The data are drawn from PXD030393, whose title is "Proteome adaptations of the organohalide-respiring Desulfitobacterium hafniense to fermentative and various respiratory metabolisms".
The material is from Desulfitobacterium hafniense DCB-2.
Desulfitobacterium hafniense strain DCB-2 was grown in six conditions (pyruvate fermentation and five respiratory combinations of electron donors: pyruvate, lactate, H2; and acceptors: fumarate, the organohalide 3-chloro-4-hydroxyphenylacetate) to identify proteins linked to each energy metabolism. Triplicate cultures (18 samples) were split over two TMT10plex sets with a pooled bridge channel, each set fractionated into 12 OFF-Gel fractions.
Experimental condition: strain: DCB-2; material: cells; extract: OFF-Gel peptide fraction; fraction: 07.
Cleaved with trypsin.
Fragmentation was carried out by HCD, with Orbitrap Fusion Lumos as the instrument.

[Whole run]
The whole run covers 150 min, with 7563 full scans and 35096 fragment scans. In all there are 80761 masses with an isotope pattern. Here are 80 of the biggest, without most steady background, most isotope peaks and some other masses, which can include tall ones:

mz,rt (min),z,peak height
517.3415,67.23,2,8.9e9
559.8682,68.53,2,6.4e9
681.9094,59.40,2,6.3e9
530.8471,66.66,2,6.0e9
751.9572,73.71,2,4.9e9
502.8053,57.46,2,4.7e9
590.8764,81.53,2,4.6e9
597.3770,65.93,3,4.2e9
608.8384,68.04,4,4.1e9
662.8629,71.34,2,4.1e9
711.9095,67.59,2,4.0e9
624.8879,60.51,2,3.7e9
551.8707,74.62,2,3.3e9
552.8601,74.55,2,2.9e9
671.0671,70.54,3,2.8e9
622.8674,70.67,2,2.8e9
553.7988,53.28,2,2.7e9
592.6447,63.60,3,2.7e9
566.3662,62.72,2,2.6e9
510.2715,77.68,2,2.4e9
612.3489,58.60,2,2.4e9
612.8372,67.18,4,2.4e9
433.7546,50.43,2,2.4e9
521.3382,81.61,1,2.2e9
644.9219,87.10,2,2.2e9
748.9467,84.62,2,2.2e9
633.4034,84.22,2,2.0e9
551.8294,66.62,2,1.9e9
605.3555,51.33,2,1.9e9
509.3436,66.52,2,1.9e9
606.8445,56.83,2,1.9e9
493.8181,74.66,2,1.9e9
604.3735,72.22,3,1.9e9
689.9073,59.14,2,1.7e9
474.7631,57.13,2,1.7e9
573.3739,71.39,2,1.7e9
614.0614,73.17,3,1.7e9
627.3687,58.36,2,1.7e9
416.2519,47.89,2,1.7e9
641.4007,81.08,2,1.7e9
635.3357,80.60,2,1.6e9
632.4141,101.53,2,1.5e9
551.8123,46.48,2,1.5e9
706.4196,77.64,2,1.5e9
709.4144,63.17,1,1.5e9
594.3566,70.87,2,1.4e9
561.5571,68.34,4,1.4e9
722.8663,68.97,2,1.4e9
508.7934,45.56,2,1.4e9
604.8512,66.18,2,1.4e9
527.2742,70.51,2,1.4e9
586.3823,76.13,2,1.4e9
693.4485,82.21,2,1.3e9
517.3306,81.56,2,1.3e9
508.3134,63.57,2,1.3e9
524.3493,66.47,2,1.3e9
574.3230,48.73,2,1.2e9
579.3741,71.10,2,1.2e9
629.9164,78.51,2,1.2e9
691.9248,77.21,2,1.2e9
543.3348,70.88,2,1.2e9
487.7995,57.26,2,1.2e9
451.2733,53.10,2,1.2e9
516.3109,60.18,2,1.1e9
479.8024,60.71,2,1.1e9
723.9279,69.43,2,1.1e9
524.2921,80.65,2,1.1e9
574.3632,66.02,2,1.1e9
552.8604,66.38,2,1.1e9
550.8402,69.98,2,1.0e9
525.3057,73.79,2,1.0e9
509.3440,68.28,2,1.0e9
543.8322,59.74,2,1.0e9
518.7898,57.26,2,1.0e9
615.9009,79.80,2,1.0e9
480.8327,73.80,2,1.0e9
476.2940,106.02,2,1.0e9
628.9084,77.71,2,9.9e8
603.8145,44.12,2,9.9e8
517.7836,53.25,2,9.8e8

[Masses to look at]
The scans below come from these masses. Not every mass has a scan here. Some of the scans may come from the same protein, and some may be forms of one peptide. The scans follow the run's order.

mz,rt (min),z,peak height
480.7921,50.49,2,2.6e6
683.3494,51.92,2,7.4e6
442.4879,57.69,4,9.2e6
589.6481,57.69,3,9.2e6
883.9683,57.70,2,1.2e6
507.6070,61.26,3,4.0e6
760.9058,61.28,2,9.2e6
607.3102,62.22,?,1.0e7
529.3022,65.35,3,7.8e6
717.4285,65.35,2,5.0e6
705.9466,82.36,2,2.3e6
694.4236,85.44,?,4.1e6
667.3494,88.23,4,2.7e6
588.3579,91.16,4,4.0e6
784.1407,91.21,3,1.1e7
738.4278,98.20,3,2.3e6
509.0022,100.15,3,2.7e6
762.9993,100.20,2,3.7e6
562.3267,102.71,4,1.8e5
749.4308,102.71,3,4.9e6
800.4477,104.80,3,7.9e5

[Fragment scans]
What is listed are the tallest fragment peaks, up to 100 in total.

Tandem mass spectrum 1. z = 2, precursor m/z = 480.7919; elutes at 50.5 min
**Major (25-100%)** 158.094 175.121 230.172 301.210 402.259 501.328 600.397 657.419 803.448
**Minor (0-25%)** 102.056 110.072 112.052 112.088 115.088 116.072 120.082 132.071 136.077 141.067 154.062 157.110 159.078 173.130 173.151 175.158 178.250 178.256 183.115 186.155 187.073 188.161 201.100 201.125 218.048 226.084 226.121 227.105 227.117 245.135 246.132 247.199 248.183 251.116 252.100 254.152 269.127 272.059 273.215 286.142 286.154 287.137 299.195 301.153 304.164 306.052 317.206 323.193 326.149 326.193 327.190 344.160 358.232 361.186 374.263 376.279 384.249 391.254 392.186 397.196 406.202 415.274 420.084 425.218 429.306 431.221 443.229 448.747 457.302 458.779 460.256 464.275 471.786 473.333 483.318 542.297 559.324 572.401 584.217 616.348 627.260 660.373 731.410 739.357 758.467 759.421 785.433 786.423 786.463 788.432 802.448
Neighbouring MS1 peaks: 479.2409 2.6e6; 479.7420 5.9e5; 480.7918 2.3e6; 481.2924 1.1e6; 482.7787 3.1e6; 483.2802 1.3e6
Identified fragments: {"102.056": "E immonium", "112.088": "R-17 immonium", "157.110": "y1-18", "158.094": "y1-17", "159.078": "int. GE-28", "173.130": "int. TV-28", "175.121": "y1", "183.115": "int. TV-18", "187.073": "int. GE", "201.125": "int. TV", "230.172": "tag ion", "273.215": "a1", "286.142": "int. VGE", "286.154": "y2-18", "287.137": "y2-17", "301.210": "b1", "304.164": "y2", "344.160": "y3-17", "361.186": "y3", "374.263": "a2", "384.249": "b2-18", "402.259": "b2", "443.229": "y4-17", "460.256": "y4", "471.786": "precursor-18(2+)", "473.333": "a3", "483.318": "b3-18", "501.328": "b3", "542.297": "y5-17", "559.324": "y5", "572.401": "a4", "600.397": "b4", "657.419": "b5", "660.373": "y6", "758.467": "a6", "786.463": "b6"}
Peptide candidates:
1. (+229.16)-ATVVGER (0.99)

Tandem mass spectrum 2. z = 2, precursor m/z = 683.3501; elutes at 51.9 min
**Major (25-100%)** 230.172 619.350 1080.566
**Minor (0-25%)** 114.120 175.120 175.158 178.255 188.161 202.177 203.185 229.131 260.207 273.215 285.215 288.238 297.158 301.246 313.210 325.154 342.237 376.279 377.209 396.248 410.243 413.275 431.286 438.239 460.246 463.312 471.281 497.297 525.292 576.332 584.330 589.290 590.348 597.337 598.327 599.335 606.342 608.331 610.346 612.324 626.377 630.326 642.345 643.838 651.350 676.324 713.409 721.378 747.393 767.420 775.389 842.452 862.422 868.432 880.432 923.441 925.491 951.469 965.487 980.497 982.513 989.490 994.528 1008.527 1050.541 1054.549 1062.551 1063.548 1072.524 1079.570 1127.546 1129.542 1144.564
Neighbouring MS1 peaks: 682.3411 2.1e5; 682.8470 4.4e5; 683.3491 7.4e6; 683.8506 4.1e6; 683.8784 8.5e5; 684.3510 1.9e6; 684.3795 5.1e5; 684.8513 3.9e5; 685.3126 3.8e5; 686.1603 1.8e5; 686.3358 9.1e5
Identified fragments: {"230.172": "tag ion", "376.279": "y1", "377.209": "b1", "460.246": "b2-64", "463.312": "y2", "589.290": "b3-64", "626.377": "y3", "651.350": "precursor-64(2+)", "676.324": "b4-64", "713.409": "y4", "842.452": "y5", "925.491": "y6-64", "989.490": "y6"}
Peptide candidates:
1. (+229.16)-M(+15.99)M(+15.99)ESYSK(+229.16) (0.90)

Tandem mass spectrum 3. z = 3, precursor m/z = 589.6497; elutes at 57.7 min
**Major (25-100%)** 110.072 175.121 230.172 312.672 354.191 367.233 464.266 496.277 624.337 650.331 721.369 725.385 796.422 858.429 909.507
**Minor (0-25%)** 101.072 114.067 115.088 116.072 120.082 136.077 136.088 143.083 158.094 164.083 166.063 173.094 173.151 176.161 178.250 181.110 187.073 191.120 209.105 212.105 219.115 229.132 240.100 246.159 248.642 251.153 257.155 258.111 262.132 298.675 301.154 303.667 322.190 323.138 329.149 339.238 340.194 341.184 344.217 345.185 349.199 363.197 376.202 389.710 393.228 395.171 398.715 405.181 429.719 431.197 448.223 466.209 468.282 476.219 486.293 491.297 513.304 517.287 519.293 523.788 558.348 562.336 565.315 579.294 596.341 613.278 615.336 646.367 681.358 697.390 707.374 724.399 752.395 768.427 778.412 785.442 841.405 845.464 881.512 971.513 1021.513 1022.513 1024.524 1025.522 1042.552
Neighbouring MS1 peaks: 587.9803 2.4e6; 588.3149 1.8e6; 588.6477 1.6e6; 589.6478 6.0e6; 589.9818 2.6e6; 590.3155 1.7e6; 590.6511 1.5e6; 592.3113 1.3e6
Identified fragments: {"101.072": "Q immonium", "110.072": "H immonium", "115.088": "int. AA-28", "120.082": "F immonium", "143.083": "int. AA", "158.094": "y1-17", "173.094": "int. TA", "175.121": "y1", "181.110": "int. HA-28", "187.073": "int. AD", "191.120": "int. AF-28", "209.105": "int. HA", "219.115": "int. AF", "229.132": "y2-17", "230.172": "tag ion", "240.100": "int. EQ-18", "246.159": "y2", "248.642": "b2(2+)", "251.153": "int. IH", "258.111": "int. EQ", "301.154": "int. QTA", "303.667": "b3-18(2+)", "312.672": "b3(2+)", "322.190": "int. AIH", "329.149": "int. AADA", "339.238": "a1", "354.191": "b4-18(2+)", "363.197": "b4(2+)", "367.233": "b1", "376.202": "y3-17", "389.710": "b5-18(2+)", "393.228": "y3", "395.171": "int. HAAD", "398.715": "b5(2+)", "405.181": "int. ADAF", "429.719": "y8(2+)", "464.266": "y4", "468.282": "a2", "496.277": "b2", "523.788": "b7(2+)", "579.294": "y5", "596.341": "a3", "624.337": "b3", "650.331": "y6", "697.390": "a4", "707.374": "b4-18", "721.369": "y7", "725.385": "b4", "752.395": "b12-18(2+)", "768.427": "a5", "778.412": "b5-18", "796.422": "b5", "841.405": "y8-17", "858.429": "y8", "881.512": "a6", "909.507": "b6", "971.513": "y9", "1025.522": "y10-17", "1042.552": "y10"}
Peptide candidates:
1. (+229.16)-HEQTAIHAADAFAR (0.99)
Another precursor seems to contribute: (+229.16)-NAAEIGYGR/2 at m/z 590.32, with b3 486.293, y5 565.315, b4 615.336, b6 785.442

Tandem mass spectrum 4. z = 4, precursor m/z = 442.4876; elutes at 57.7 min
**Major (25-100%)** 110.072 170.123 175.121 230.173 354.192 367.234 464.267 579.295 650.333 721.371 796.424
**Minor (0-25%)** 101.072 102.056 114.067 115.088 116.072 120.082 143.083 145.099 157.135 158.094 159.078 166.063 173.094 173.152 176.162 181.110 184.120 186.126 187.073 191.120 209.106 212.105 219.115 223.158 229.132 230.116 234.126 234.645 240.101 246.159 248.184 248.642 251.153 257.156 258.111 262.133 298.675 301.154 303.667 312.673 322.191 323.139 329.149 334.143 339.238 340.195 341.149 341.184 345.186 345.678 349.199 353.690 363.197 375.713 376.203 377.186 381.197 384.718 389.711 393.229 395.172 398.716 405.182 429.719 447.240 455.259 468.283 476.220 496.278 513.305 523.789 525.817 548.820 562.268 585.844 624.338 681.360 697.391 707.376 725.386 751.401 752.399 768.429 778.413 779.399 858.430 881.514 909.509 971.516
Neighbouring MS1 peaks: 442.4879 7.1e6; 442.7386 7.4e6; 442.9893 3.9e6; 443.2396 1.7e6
Same neutral mass as scan 3, in a different charge state and at about the same time. The peaks in common include that scan's y3, y4, y5, y6, y7, y8, y8(2+) and y9.
Identified fragments: {"101.072": "Q immonium", "102.056": "E immonium", "110.072": "H immonium", "115.088": "int. AA-28", "120.082": "F immonium", "143.083": "int. AA", "145.099": "int. TA-28", "158.094": "y1-17", "159.078": "int. AD-28", "173.094": "int. TA", "175.121": "y1", "181.110": "int. HA-28", "184.120": "b1(2+)", "187.073": "int. AD", "191.120": "int. AF-28", "209.106": "int. HA", "212.105": "int. QT-18", "219.115": "int. AF", "223.158": "int. IH-28", "229.132": "y2-17", "230.116": "int. QT", "230.173": "tag ion", "240.101": "int. EQ-18", "246.159": "y2", "248.642": "b2(2+)", "251.153": "int. IH", "258.111": "int. EQ", "301.154": "int. QTA", "303.667": "b3-18(2+)", "312.673": "b3(2+)", "322.191": "int. AIH", "329.149": "int. AADA", "334.143": "int. DAF", "339.238": "a1", "354.192": "b4-18(2+)", "363.197": "b4(2+)", "367.234": "b1", "376.203": "y3-17", "389.711": "b5-18(2+)", "393.229": "y3", "395.172": "int. HAAD", "398.716": "b5(2+)", "405.182": "int. ADAF", "429.719": "y8(2+)", "447.240": "y4-17", "455.259": "b6(2+)", "464.267": "y4", "468.283": "a2", "496.278": "b2", "523.789": "b7(2+)", "562.268": "y5-17", "579.295": "y5", "624.338": "b3", "650.333": "y6", "697.391": "a4", "707.376": "b4-18", "721.371": "y7", "725.386": "b4", "768.429": "a5", "778.413": "b5-18", "779.399": "b5-17", "796.424": "b5", "858.430": "y8", "881.514": "a6", "909.509": "b6", "971.516": "y9"}
Peptide candidates:
1. (+229.16)-HEQTAIHAADAFAR (0.99)

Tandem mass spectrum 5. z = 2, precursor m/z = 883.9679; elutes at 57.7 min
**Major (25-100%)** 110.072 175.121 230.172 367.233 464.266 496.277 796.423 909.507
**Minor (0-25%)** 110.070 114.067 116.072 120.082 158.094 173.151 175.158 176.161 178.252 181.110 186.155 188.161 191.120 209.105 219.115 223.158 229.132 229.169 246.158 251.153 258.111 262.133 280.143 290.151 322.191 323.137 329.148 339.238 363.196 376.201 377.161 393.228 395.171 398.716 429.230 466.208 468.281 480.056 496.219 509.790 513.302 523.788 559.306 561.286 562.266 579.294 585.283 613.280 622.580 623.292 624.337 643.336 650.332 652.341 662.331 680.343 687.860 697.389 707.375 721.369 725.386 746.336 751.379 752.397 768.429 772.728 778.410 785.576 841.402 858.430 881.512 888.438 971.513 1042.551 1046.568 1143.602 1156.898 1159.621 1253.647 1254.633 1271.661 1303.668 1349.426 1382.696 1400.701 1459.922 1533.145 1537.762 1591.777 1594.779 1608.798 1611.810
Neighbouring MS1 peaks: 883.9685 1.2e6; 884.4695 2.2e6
The same neutral mass as scan 4, in a different charge state and at about the same time. Recurring here: scan 4's y2, y3, y4, y5, y6, y7, y8 and y9.
Identified fragments: {"110.072": "H immonium", "120.082": "F immonium", "158.094": "y1-17", "175.121": "y1", "181.110": "int. HA-28", "191.120": "int. AF-28", "209.105": "int. HA", "219.115": "int. AF", "223.158": "int. IH-28", "229.132": "y2-17", "230.172": "tag ion", "246.158": "y2", "251.153": "int. IH", "258.111": "int. EQ", "280.143": "int. HAA", "290.151": "int. AFA", "322.191": "int. AIH", "329.148": "int. AADA", "339.238": "a1", "367.233": "b1", "376.201": "y3-17", "393.228": "y3", "395.171": "int. HAAD", "464.266": "y4", "468.281": "a2", "496.277": "b2", "523.788": "b7(2+)", "559.306": "b8(2+)", "561.286": "y5-18", "562.266": "y5-17", "579.294": "y5", "624.337": "b3", "643.336": "b10-18(2+)", "650.332": "y6", "652.341": "b10(2+)", "687.860": "b11(2+)", "697.389": "a4", "707.375": "b4-18", "721.369": "y7", "725.386": "b4", "768.429": "a5", "778.410": "b5-18", "796.423": "b5", "841.402": "y8-17", "858.430": "y8", "881.512": "a6", "909.507": "b6", "971.513": "y9", "1042.551": "y10", "1046.568": "b7", "1143.602": "y11", "1253.647": "y12-18", "1254.633": "y12-17", "1271.661": "y12", "1303.668": "b10", "1382.696": "y13-18", "1400.701": "y13"}
Peptide candidates:
1. (+229.16)-HEQTAIHAADAFAR (0.99)

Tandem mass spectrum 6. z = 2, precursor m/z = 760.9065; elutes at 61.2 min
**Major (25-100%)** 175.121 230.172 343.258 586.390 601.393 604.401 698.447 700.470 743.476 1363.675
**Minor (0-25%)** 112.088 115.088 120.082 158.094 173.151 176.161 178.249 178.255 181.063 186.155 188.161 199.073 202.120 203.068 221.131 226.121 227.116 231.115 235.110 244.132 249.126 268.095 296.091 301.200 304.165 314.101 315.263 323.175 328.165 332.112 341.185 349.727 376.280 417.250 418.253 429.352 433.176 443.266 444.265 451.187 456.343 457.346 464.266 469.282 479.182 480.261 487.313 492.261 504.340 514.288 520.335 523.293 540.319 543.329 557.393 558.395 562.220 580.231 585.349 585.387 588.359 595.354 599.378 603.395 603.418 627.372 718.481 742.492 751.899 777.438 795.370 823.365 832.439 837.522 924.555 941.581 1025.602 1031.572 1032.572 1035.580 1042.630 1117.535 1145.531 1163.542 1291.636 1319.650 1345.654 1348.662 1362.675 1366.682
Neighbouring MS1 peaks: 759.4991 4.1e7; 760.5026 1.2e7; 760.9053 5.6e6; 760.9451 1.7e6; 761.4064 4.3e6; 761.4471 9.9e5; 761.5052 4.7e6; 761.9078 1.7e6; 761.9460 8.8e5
Identified fragments: {"112.088": "R-17 immonium", "120.082": "F immonium", "199.073": "b2-18", "230.172": "tag ion", "314.101": "b3-18", "323.175": "int. PPQ", "332.112": "b3", "376.280": "y1", "451.187": "a4", "479.182": "b4", "487.313": "y2-17", "492.261": "int. FTSR", "504.340": "y2", "562.220": "b5-18", "580.231": "b5", "595.354": "y8(2+)", "601.393": "y3", "698.447": "y4", "751.899": "precursor-18(2+)", "795.370": "a7", "823.365": "b7", "837.522": "y5-17", "924.555": "y6-17", "941.581": "y6", "1025.602": "y7-17", "1042.630": "y7", "1117.535": "a10", "1145.531": "b10"}
Peptide candidates:
1. (+42.01)-SSDFTSRPPQK(+229.16) (0.99)

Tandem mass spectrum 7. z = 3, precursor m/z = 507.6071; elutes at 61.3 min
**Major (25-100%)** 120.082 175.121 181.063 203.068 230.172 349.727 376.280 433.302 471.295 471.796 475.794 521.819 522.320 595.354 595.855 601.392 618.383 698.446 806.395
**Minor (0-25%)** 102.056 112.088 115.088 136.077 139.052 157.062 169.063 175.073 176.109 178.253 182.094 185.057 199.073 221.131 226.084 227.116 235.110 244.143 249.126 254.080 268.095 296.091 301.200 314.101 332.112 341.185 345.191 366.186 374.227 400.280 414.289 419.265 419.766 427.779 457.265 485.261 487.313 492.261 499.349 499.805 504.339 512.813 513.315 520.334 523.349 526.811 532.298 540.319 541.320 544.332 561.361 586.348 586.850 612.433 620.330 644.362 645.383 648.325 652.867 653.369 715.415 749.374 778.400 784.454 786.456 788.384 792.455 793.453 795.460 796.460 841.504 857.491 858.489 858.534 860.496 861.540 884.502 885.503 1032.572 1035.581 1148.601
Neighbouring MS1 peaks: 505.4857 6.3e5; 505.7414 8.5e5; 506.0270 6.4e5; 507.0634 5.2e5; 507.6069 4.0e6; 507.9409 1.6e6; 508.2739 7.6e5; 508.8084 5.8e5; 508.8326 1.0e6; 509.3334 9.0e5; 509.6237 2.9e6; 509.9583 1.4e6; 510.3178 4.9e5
Same neutral mass as scan 6, in a different charge state and at about the same time. The peaks in common include that scan's b3, y1, y2, y3, y4 and y8(2+).
Identified fragments: {"102.056": "a1", "112.088": "R-17 immonium", "120.082": "F immonium", "199.073": "b2-18", "230.172": "tag ion", "301.200": "y3(2+)", "314.101": "b3-18", "332.112": "b3", "345.191": "int. TSR", "349.727": "y4(2+)", "376.280": "y1", "419.265": "y5-17(2+)", "419.766": "y5-17(2+) isotope", "427.779": "y5(2+)", "471.295": "y6(2+)", "471.796": "y6(2+) isotope", "487.313": "y2-17", "492.261": "int. FTSR", "504.339": "y2", "512.813": "y7-18(2+)", "513.315": "y7-18(2+) isotope", "521.819": "y7(2+)", "522.320": "y7(2+) isotope", "586.348": "y8-18(2+)", "595.354": "y8(2+)", "601.392": "y3", "652.867": "y9(2+)", "698.446": "y4"}
Peptide candidates:
1. (+42.01)-SSDFTSRPPQK(+229.16) (0.99)

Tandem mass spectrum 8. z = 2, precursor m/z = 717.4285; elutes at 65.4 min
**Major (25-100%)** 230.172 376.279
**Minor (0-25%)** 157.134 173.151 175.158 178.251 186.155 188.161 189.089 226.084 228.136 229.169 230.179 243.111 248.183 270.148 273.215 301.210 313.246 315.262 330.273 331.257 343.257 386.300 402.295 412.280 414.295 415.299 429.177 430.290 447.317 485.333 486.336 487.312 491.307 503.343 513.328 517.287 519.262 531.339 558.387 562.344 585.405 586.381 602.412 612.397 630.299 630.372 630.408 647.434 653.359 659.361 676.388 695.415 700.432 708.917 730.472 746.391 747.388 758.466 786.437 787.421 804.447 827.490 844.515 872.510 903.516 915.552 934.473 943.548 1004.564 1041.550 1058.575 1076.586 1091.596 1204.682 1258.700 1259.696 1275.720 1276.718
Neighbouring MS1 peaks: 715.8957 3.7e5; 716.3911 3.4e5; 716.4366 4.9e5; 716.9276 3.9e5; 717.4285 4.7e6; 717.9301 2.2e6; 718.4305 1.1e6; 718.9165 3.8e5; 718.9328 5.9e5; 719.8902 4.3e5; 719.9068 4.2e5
Identified fragments: {"189.089": "int. ST", "228.136": "int. VQ", "230.172": "tag ion", "243.111": "int. QN", "315.262": "a1", "343.257": "b1", "376.279": "y1", "402.295": "a2", "412.280": "b2-18", "429.177": "int. QNAD", "430.290": "b2", "491.307": "y2", "503.343": "a3", "513.328": "b3-18", "531.339": "b3", "562.344": "y3", "602.412": "a4", "612.397": "b4-18", "630.408": "b4", "659.361": "y4-17", "676.388": "y4", "708.917": "precursor-17(2+)", "730.472": "a5", "758.466": "b5", "786.437": "y5-18", "787.421": "y5-17", "804.447": "y5", "844.515": "a6", "872.510": "b6", "903.516": "y6", "915.552": "a7", "943.548": "b7", "1004.564": "y7", "1041.550": "b8-17", "1058.575": "b8", "1091.596": "y8"}
Peptide candidates:
1. (+229.16)-LSTVQNADK(+229.16) (0.99)

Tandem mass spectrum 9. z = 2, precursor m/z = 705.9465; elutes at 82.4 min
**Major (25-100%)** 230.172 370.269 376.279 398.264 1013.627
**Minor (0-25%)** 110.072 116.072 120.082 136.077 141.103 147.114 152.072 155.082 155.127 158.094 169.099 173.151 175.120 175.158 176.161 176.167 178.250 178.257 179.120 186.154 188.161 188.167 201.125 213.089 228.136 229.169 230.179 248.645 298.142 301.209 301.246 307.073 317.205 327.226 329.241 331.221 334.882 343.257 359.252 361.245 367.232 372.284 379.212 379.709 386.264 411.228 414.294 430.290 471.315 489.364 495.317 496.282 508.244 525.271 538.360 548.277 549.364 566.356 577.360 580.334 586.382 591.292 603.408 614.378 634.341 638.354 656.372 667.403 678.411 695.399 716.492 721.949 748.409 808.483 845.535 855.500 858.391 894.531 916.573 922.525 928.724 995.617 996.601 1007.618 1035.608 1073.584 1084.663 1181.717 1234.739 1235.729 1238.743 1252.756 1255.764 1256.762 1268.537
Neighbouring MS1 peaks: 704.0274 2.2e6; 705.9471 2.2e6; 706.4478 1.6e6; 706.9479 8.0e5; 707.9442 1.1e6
Identified fragments: {"230.172": "tag ion", "298.142": "int. PAE", "327.226": "b1", "359.252": "y1-17", "370.269": "a2", "376.279": "y1", "398.264": "b2", "411.228": "int. PAEL", "489.364": "y2", "495.317": "b3", "525.271": "int. PAELN", "538.360": "a4", "566.356": "b4", "586.382": "y3-17", "603.408": "y3", "638.354": "int. PAELNL", "667.403": "a5", "695.399": "b5", "716.492": "y4", "808.483": "b6", "845.535": "y5", "894.531": "a7", "916.573": "y6", "922.525": "b7", "995.617": "y7-18", "996.601": "y7-17", "1007.618": "a8", "1013.627": "y7", "1035.608": "b8", "1084.663": "y8"}
Peptide candidates:
1. (+229.16)-PAPAELNLK(+229.16) (0.99)

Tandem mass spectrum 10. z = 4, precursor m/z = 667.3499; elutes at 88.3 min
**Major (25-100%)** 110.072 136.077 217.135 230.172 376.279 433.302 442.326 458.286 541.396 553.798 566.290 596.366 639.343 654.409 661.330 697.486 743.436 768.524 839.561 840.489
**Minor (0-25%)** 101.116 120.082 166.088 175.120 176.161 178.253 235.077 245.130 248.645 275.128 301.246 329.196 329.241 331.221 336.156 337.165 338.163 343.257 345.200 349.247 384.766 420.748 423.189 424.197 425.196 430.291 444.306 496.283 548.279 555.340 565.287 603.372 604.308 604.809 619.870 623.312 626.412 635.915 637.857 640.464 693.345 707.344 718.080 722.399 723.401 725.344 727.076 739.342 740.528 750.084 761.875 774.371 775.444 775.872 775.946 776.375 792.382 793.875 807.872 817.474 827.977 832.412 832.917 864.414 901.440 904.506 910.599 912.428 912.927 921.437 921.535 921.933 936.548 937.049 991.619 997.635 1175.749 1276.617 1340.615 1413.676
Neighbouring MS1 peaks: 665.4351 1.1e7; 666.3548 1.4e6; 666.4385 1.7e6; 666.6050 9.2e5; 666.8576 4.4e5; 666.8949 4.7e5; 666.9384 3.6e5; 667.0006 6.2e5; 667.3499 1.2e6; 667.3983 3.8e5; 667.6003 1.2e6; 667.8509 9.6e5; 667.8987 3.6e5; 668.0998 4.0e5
Identified fragments: {"110.072": "H immonium", "120.082": "F immonium", "136.077": "Y immonium", "230.172": "tag ion", "345.200": "b1", "376.279": "y1", "420.748": "y5(2+)", "430.291": "a2", "433.302": "y2", "458.286": "b2", "555.340": "b3", "596.366": "y3", "626.412": "a4", "654.409": "b4", "739.342": "b10(2+)", "743.436": "y4", "807.872": "b11(2+)", "817.474": "b5", "840.489": "y5", "864.414": "b12(2+)", "904.506": "b6", "1276.617": "b9-64", "1340.615": "b9", "1413.676": "b10-64"}
Peptide candidates:
1. (+229.16)-DIPVYSM(+15.99)C(+57.02)EHHLVPFYGK(+229.16) (0.99)

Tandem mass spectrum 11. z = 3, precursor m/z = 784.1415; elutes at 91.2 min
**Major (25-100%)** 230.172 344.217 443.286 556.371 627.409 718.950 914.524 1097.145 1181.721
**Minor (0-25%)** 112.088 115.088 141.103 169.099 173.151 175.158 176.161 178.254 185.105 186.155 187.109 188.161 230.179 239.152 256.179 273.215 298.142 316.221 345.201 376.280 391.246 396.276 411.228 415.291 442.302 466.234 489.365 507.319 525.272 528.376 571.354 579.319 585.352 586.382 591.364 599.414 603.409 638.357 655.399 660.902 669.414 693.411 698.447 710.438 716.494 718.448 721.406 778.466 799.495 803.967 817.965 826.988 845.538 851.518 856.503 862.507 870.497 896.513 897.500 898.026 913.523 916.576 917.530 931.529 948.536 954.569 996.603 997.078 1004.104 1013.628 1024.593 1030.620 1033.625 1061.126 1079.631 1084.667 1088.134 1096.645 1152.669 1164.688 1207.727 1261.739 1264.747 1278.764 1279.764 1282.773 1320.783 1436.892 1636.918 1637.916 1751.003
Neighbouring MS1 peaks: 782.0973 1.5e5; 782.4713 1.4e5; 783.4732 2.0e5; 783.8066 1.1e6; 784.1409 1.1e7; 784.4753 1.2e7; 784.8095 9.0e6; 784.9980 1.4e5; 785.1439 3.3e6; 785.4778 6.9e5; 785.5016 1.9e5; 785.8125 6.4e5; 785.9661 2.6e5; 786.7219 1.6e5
Relative to scan 9, this peptide measures about 939.52 Da heavier. Shared peaks include that scan's y1, y2, y3, y4, y5, y6, y7 and y8.
Identified fragments: {"112.088": "R-17 immonium", "141.103": "int. PA-28", "169.099": "int. PA", "230.172": "tag ion", "256.179": "int. VR", "298.142": "int. PAE", "316.221": "a1", "344.217": "b1", "376.280": "y1", "411.228": "int. PAEL", "415.291": "a2", "443.286": "b2", "466.234": "int. PAPAE", "489.365": "y2", "507.319": "y7(2+)", "525.272": "int. PAELN", "528.376": "a3", "556.371": "b3", "579.319": "int. PAPAEL", "585.352": "b9(2+)", "586.382": "y3-17", "591.364": "y9(2+)", "599.414": "a4", "603.409": "y3", "627.409": "b4", "638.357": "int. PAELNL", "660.902": "y10-17(2+)", "669.414": "y10(2+)", "698.447": "b5", "710.438": "y11-17(2+)", "716.494": "y4", "718.950": "y11(2+)", "778.466": "precursor-17(3+)", "799.495": "b6", "817.965": "b14(2+)", "826.988": "y13(2+)", "845.538": "y5", "862.507": "y14(2+)", "896.513": "b7-18", "897.500": "b7-17", "898.026": "y15(2+)", "914.524": "b7", "916.576": "y6", "931.529": "b16(2+)", "954.569": "y16(2+)", "996.603": "y7-17", "1004.104": "y17(2+)", "1013.628": "y7", "1084.667": "y8", "1152.669": "b9-17", "1164.688": "y9-17", "1181.721": "y9", "1436.892": "y11"}
Peptide candidates:
1. (+229.16)-NVLAATDVRPAPAELNLK(+229.16) (0.99)

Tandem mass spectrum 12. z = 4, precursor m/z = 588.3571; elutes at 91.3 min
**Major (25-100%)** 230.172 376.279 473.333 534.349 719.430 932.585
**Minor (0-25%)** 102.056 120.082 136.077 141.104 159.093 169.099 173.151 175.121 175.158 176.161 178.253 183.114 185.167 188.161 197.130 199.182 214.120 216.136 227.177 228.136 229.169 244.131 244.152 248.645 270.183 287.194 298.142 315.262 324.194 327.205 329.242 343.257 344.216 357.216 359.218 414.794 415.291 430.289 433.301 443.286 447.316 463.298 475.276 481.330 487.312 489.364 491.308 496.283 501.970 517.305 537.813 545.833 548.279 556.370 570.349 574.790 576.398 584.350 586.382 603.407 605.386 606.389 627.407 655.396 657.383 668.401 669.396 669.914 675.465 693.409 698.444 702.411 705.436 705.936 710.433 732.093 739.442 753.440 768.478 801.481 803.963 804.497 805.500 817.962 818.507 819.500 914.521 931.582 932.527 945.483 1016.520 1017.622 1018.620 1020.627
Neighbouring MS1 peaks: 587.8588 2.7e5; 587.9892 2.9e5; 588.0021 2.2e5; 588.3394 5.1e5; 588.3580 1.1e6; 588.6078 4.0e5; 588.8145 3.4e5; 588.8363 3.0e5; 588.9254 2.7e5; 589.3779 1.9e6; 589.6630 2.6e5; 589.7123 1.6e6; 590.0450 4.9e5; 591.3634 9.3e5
The same neutral mass as scan 11, at another charge and at about the same time. The peaks in common include scan 11's b3, b4, b5, b7, b14(2+), y1, y2 and y3.
Identified fragments: {"102.056": "E immonium", "230.172": "tag ion", "244.131": "int. AAT", "298.142": "int. PAE", "344.216": "b1", "357.216": "int. LAAT", "376.279": "y1", "415.291": "a2", "443.286": "b2", "489.364": "y2", "556.370": "b3", "586.382": "y3-17", "603.407": "y3", "627.407": "b4", "669.396": "b11(2+)", "698.444": "b5", "710.433": "y11-17(2+)", "753.440": "b13(2+)", "817.962": "b14(2+)", "914.521": "b7"}
Peptide candidates:
1. (+229.16)-NVLAATDVRPAPAELNLK(+229.16) (0.99)

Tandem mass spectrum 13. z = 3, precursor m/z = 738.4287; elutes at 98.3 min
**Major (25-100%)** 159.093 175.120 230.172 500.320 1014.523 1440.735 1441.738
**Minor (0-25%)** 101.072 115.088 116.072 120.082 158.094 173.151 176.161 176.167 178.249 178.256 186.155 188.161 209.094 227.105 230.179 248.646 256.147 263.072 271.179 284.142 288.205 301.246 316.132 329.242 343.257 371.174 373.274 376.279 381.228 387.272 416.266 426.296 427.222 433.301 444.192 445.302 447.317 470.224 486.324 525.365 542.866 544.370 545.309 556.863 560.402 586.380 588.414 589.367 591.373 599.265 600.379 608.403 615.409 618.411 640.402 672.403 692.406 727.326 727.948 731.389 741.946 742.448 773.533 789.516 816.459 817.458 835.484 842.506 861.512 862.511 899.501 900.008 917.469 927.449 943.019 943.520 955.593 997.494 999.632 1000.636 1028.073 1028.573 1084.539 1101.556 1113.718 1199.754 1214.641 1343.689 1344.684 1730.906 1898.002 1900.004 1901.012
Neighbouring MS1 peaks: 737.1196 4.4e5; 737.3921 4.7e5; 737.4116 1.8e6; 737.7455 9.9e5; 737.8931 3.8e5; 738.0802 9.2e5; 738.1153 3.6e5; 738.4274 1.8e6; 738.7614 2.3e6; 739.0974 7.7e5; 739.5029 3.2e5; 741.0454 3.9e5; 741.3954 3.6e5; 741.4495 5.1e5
Identified fragments: {"101.072": "Q immonium", "158.094": "y1-17", "159.093": "W immonium", "175.120": "y1", "230.172": "tag ion", "271.179": "y2-17", "288.205": "y2", "301.246": "a1", "329.242": "b1", "371.174": "int. SPW", "387.272": "b3(2+)", "427.222": "int. PEIS", "444.192": "int. WEQ", "470.224": "int. PWW", "500.320": "b5(2+)", "545.309": "y4", "556.863": "b6(2+)", "591.373": "b7-18(2+)", "599.265": "int. PWWE", "600.379": "b7(2+)", "727.326": "int. PWWEQ", "731.389": "y5", "741.946": "b9(2+)", "742.448": "b9(2+) isotope", "773.533": "b3", "899.501": "b11(2+)", "917.469": "y6", "943.019": "y13(2+)", "943.520": "y13(2+) isotope", "997.494": "y7-17", "999.632": "b5", "1000.636": "b5 isotope", "1014.523": "y7", "1084.539": "y8-17", "1101.556": "y8", "1199.754": "b7", "1214.641": "y9", "1343.689": "y10", "1344.684": "y10 isotope", "1440.735": "y11", "1441.738": "y11 isotope"}
Peptide candidates:
1. (+229.16)-VSK(+229.16)PEISPWWEQIR (0.99)

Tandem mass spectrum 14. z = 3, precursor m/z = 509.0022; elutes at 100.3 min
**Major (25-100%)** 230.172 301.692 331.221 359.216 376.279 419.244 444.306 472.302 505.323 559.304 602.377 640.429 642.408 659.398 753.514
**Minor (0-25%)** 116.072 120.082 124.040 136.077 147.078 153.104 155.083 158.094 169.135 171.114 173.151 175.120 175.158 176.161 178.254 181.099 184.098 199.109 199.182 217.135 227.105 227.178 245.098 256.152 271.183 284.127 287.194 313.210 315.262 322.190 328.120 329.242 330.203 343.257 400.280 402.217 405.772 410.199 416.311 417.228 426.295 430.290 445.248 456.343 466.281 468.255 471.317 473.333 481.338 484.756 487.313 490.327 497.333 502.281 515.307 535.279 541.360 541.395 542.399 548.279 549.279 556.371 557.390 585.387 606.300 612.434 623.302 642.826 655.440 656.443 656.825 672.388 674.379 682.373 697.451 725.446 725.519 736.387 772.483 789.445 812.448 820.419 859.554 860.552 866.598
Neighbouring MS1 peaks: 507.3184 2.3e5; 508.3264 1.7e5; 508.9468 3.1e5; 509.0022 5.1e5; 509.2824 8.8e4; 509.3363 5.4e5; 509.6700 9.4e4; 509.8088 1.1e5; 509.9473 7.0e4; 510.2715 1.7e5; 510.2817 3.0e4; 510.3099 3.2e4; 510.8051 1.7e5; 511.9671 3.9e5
Identified fragments: {"155.083": "int. GP", "171.114": "int. LG", "199.109": "int. PE-28", "199.182": "int. LL-28", "227.105": "int. PE", "227.178": "int. LL", "230.172": "tag ion", "284.127": "int. GPE", "301.692": "y3(2+)", "330.203": "y4(2+)", "331.221": "b1", "376.279": "y1", "416.311": "a2", "426.295": "b2-18", "444.306": "b2", "487.313": "y2-18", "505.323": "y2", "541.360": "b3", "602.377": "y3", "612.434": "a4", "640.429": "b4", "659.398": "y4", "725.519": "a5", "753.514": "b5", "772.483": "y5", "866.598": "b6"}
Peptide candidates:
1. (+229.16)-TIPVLLGPEK(+229.16) (0.99)
Another precursor seems to contribute: (+229.16)-ELLGM(+15.99)LGM(+15.99)PFR/3 at m/z 508.95, with y1 175.120, y2 322.190, y3 419.244, b2 472.302, b3 585.387, y5 623.302, b4 642.408, y6 736.387, b5 789.445

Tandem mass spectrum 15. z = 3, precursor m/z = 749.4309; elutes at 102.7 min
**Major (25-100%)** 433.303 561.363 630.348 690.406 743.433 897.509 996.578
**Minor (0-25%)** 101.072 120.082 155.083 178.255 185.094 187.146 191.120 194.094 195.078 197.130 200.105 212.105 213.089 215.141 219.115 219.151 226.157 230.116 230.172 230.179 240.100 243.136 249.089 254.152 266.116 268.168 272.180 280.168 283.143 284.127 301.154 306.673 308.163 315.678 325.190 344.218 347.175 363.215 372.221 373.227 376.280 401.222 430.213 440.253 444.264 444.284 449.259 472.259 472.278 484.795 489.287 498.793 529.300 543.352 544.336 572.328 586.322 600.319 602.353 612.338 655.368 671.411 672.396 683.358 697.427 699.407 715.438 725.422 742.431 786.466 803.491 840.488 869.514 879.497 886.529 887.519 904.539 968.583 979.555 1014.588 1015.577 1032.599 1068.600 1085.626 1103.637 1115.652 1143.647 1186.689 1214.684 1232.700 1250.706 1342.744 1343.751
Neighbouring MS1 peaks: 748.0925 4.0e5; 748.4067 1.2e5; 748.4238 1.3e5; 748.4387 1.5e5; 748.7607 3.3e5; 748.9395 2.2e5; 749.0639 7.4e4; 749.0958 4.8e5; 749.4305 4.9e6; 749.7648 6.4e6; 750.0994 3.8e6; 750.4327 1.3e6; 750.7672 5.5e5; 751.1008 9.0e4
Identified fragments: {"101.072": "Q immonium", "120.082": "F immonium", "155.083": "int. PG", "187.146": "int. TL-28", "191.120": "int. FA-28", "197.130": "int. TL-18", "200.105": "int. AQ", "212.105": "int. QT-18", "215.141": "int. TL", "219.115": "int. FA", "230.116": "int. QT", "230.172": "tag ion", "243.136": "int. LE", "254.152": "int. PGV", "268.168": "int. LPG", "283.143": "int. AQT-18", "301.154": "int. AQT", "344.218": "b1", "347.175": "int. FAQ", "376.280": "y1", "401.222": "int. PGVF", "433.303": "y2", "444.264": "y6-17(2+)", "444.284": "a2", "472.259": "int. PGVFA", "472.278": "b2", "529.300": "b3", "543.352": "y3-18", "544.336": "y3-17", "561.363": "y3", "600.319": "int. PGVFAQ", "602.353": "a4", "612.338": "b4-18", "630.348": "b4", "672.396": "y4-18", "690.406": "y4", "715.438": "a5", "725.422": "b5-18", "743.433": "b5", "786.466": "y5-17", "803.491": "y5", "840.488": "b6", "869.514": "a7", "879.497": "b7-18", "886.529": "y6-18", "887.519": "y6-17", "897.509": "b7", "904.539": "y6", "968.583": "a8", "979.555": "b8-17", "996.578": "b8", "1014.588": "y7-18", "1015.577": "y7-17", "1032.599": "y7", "1085.626": "y8-18", "1103.637": "y8", "1115.652": "a9", "1143.647": "b9", "1186.689": "a10", "1214.684": "b10", "1232.700": "y9-18", "1250.706": "y9", "1342.744": "b11", "1343.751": "b11 isotope"}
Peptide candidates:
1. (+229.16)-NQGTLPGVFAQTLEQGK(+229.16) (0.99)

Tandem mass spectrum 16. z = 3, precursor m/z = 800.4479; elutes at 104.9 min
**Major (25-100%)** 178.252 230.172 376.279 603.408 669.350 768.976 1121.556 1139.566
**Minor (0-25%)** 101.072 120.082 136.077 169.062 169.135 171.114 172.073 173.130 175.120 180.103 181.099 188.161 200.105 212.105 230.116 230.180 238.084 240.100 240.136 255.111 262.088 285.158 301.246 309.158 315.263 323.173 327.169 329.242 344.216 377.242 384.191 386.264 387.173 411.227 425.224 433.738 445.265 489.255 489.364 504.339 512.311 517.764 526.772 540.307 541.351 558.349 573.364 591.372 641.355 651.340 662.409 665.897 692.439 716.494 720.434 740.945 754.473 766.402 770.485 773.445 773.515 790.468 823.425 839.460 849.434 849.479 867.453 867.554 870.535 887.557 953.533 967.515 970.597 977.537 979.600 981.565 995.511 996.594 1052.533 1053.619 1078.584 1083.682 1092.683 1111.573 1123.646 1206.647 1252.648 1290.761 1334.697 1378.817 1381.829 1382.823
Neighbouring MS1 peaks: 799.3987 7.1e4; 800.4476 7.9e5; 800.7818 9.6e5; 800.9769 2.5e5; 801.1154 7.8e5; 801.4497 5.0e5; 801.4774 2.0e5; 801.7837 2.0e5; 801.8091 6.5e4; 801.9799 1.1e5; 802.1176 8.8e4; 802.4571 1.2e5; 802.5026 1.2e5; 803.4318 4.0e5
Identified fragments: {"101.072": "Q immonium", "120.082": "F immonium", "136.077": "Y immonium", "171.114": "int. GI", "172.073": "int. NG", "212.105": "int. TQ-18", "230.116": "int. TQ", "230.172": "tag ion", "262.088": "int. M(+15.99)N", "285.158": "int. NGI", "309.158": "int. PTQ-18", "327.169": "int. PTQ", "376.279": "y1", "377.242": "b1", "384.191": "int. PTQG", "489.364": "y2", "512.311": "a2", "540.307": "b2", "603.408": "y3", "641.355": "a3", "651.340": "b3-18", "669.350": "b3", "716.494": "y4", "766.402": "b4", "773.515": "y5", "839.460": "a5", "849.434": "b5-18", "867.453": "b5", "870.535": "y6-17", "887.557": "y6", "967.515": "a6", "970.597": "y7-64", "995.511": "b6", "1052.533": "b7", "1083.682": "y8-64", "1111.573": "a8", "1121.556": "b8-18", "1139.566": "b8", "1252.648": "b9"}
Peptide candidates:
1. (+229.16)-FYEPTQGSILM(+15.99)NGINIK(+229.16) (0.99)

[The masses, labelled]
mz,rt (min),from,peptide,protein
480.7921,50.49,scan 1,(+229.16)-ATVVGER,ABC transporter related (B8G1N4)
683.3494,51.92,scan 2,(+229.16)-M(+15.99)M(+15.99)ESYSK(+229.16),ABC transporter related (B8G1N4)
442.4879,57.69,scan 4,(+229.16)-HEQTAIHAADAFAR,Acetolactate synthase (B8FU96)
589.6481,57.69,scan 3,(+229.16)-HEQTAIHAADAFAR,Acetolactate synthase (B8FU96)
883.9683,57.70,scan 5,(+229.16)-HEQTAIHAADAFAR,Acetolactate synthase (B8FU96)
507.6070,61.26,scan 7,(+42.01)-SSDFTSRPPQK(+229.16),menA
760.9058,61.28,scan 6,(+42.01)-SSDFTSRPPQK(+229.16),menA
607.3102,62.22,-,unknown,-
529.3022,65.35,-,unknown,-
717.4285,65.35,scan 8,(+229.16)-LSTVQNADK(+229.16),ABC transporter related (B8G1N4)
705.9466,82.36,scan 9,(+229.16)-PAPAELNLK(+229.16),Acetolactate synthase (B8FU96)
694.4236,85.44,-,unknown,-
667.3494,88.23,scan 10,(+229.16)-DIPVYSM(+15.99)C(+57.02)EHHLVPFYGK(+229.16),folE
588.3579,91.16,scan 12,(+229.16)-NVLAATDVRPAPAELNLK(+229.16),Acetolactate synthase (B8FU96)
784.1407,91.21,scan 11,(+229.16)-NVLAATDVRPAPAELNLK(+229.16),Acetolactate synthase (B8FU96)
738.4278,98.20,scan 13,(+229.16)-VSK(+229.16)PEISPWWEQIR,Acetolactate synthase (B8FU96)
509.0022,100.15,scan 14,(+229.16)-TIPVLLGPEK(+229.16),menA
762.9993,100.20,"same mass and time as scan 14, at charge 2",(+229.16)-TIPVLLGPEK(+229.16),menA
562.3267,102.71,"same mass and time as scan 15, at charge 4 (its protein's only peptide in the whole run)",(+229.16)-NQGTLPGVFAQTLEQGK(+229.16),carA (rests on one peptide)
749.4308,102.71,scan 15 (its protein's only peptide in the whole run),(+229.16)-NQGTLPGVFAQTLEQGK(+229.16),carA (rests on one peptide)
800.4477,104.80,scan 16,(+229.16)-FYEPTQGSILM(+15.99)NGINIK(+229.16),ABC transporter related (B8G1N4)

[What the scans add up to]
- Scans 1, 2, 8 and 16: 4 peptides of ABC transporter related (Dhaf_0340, B8G1N4). These scans cover residues 75-81, 387-403, 465-471 and 533-541 of its 580 residues.
- Scans 3, 4, 5, 9, 11, 12 and 13: 4 peptides of Acetolactate synthase (Dhaf_2482, B8FU96). These scans cover residues 56-69, 170-187 and 340-353 of its 561 residues.
- Scans 6, 7 and 14: 2 peptides of 1,4-dihydroxy-2-naphthoate octaprenyltransferase (menA, B8FT22). These scans cover residues 2-12 and 215-224 of its 307 residues.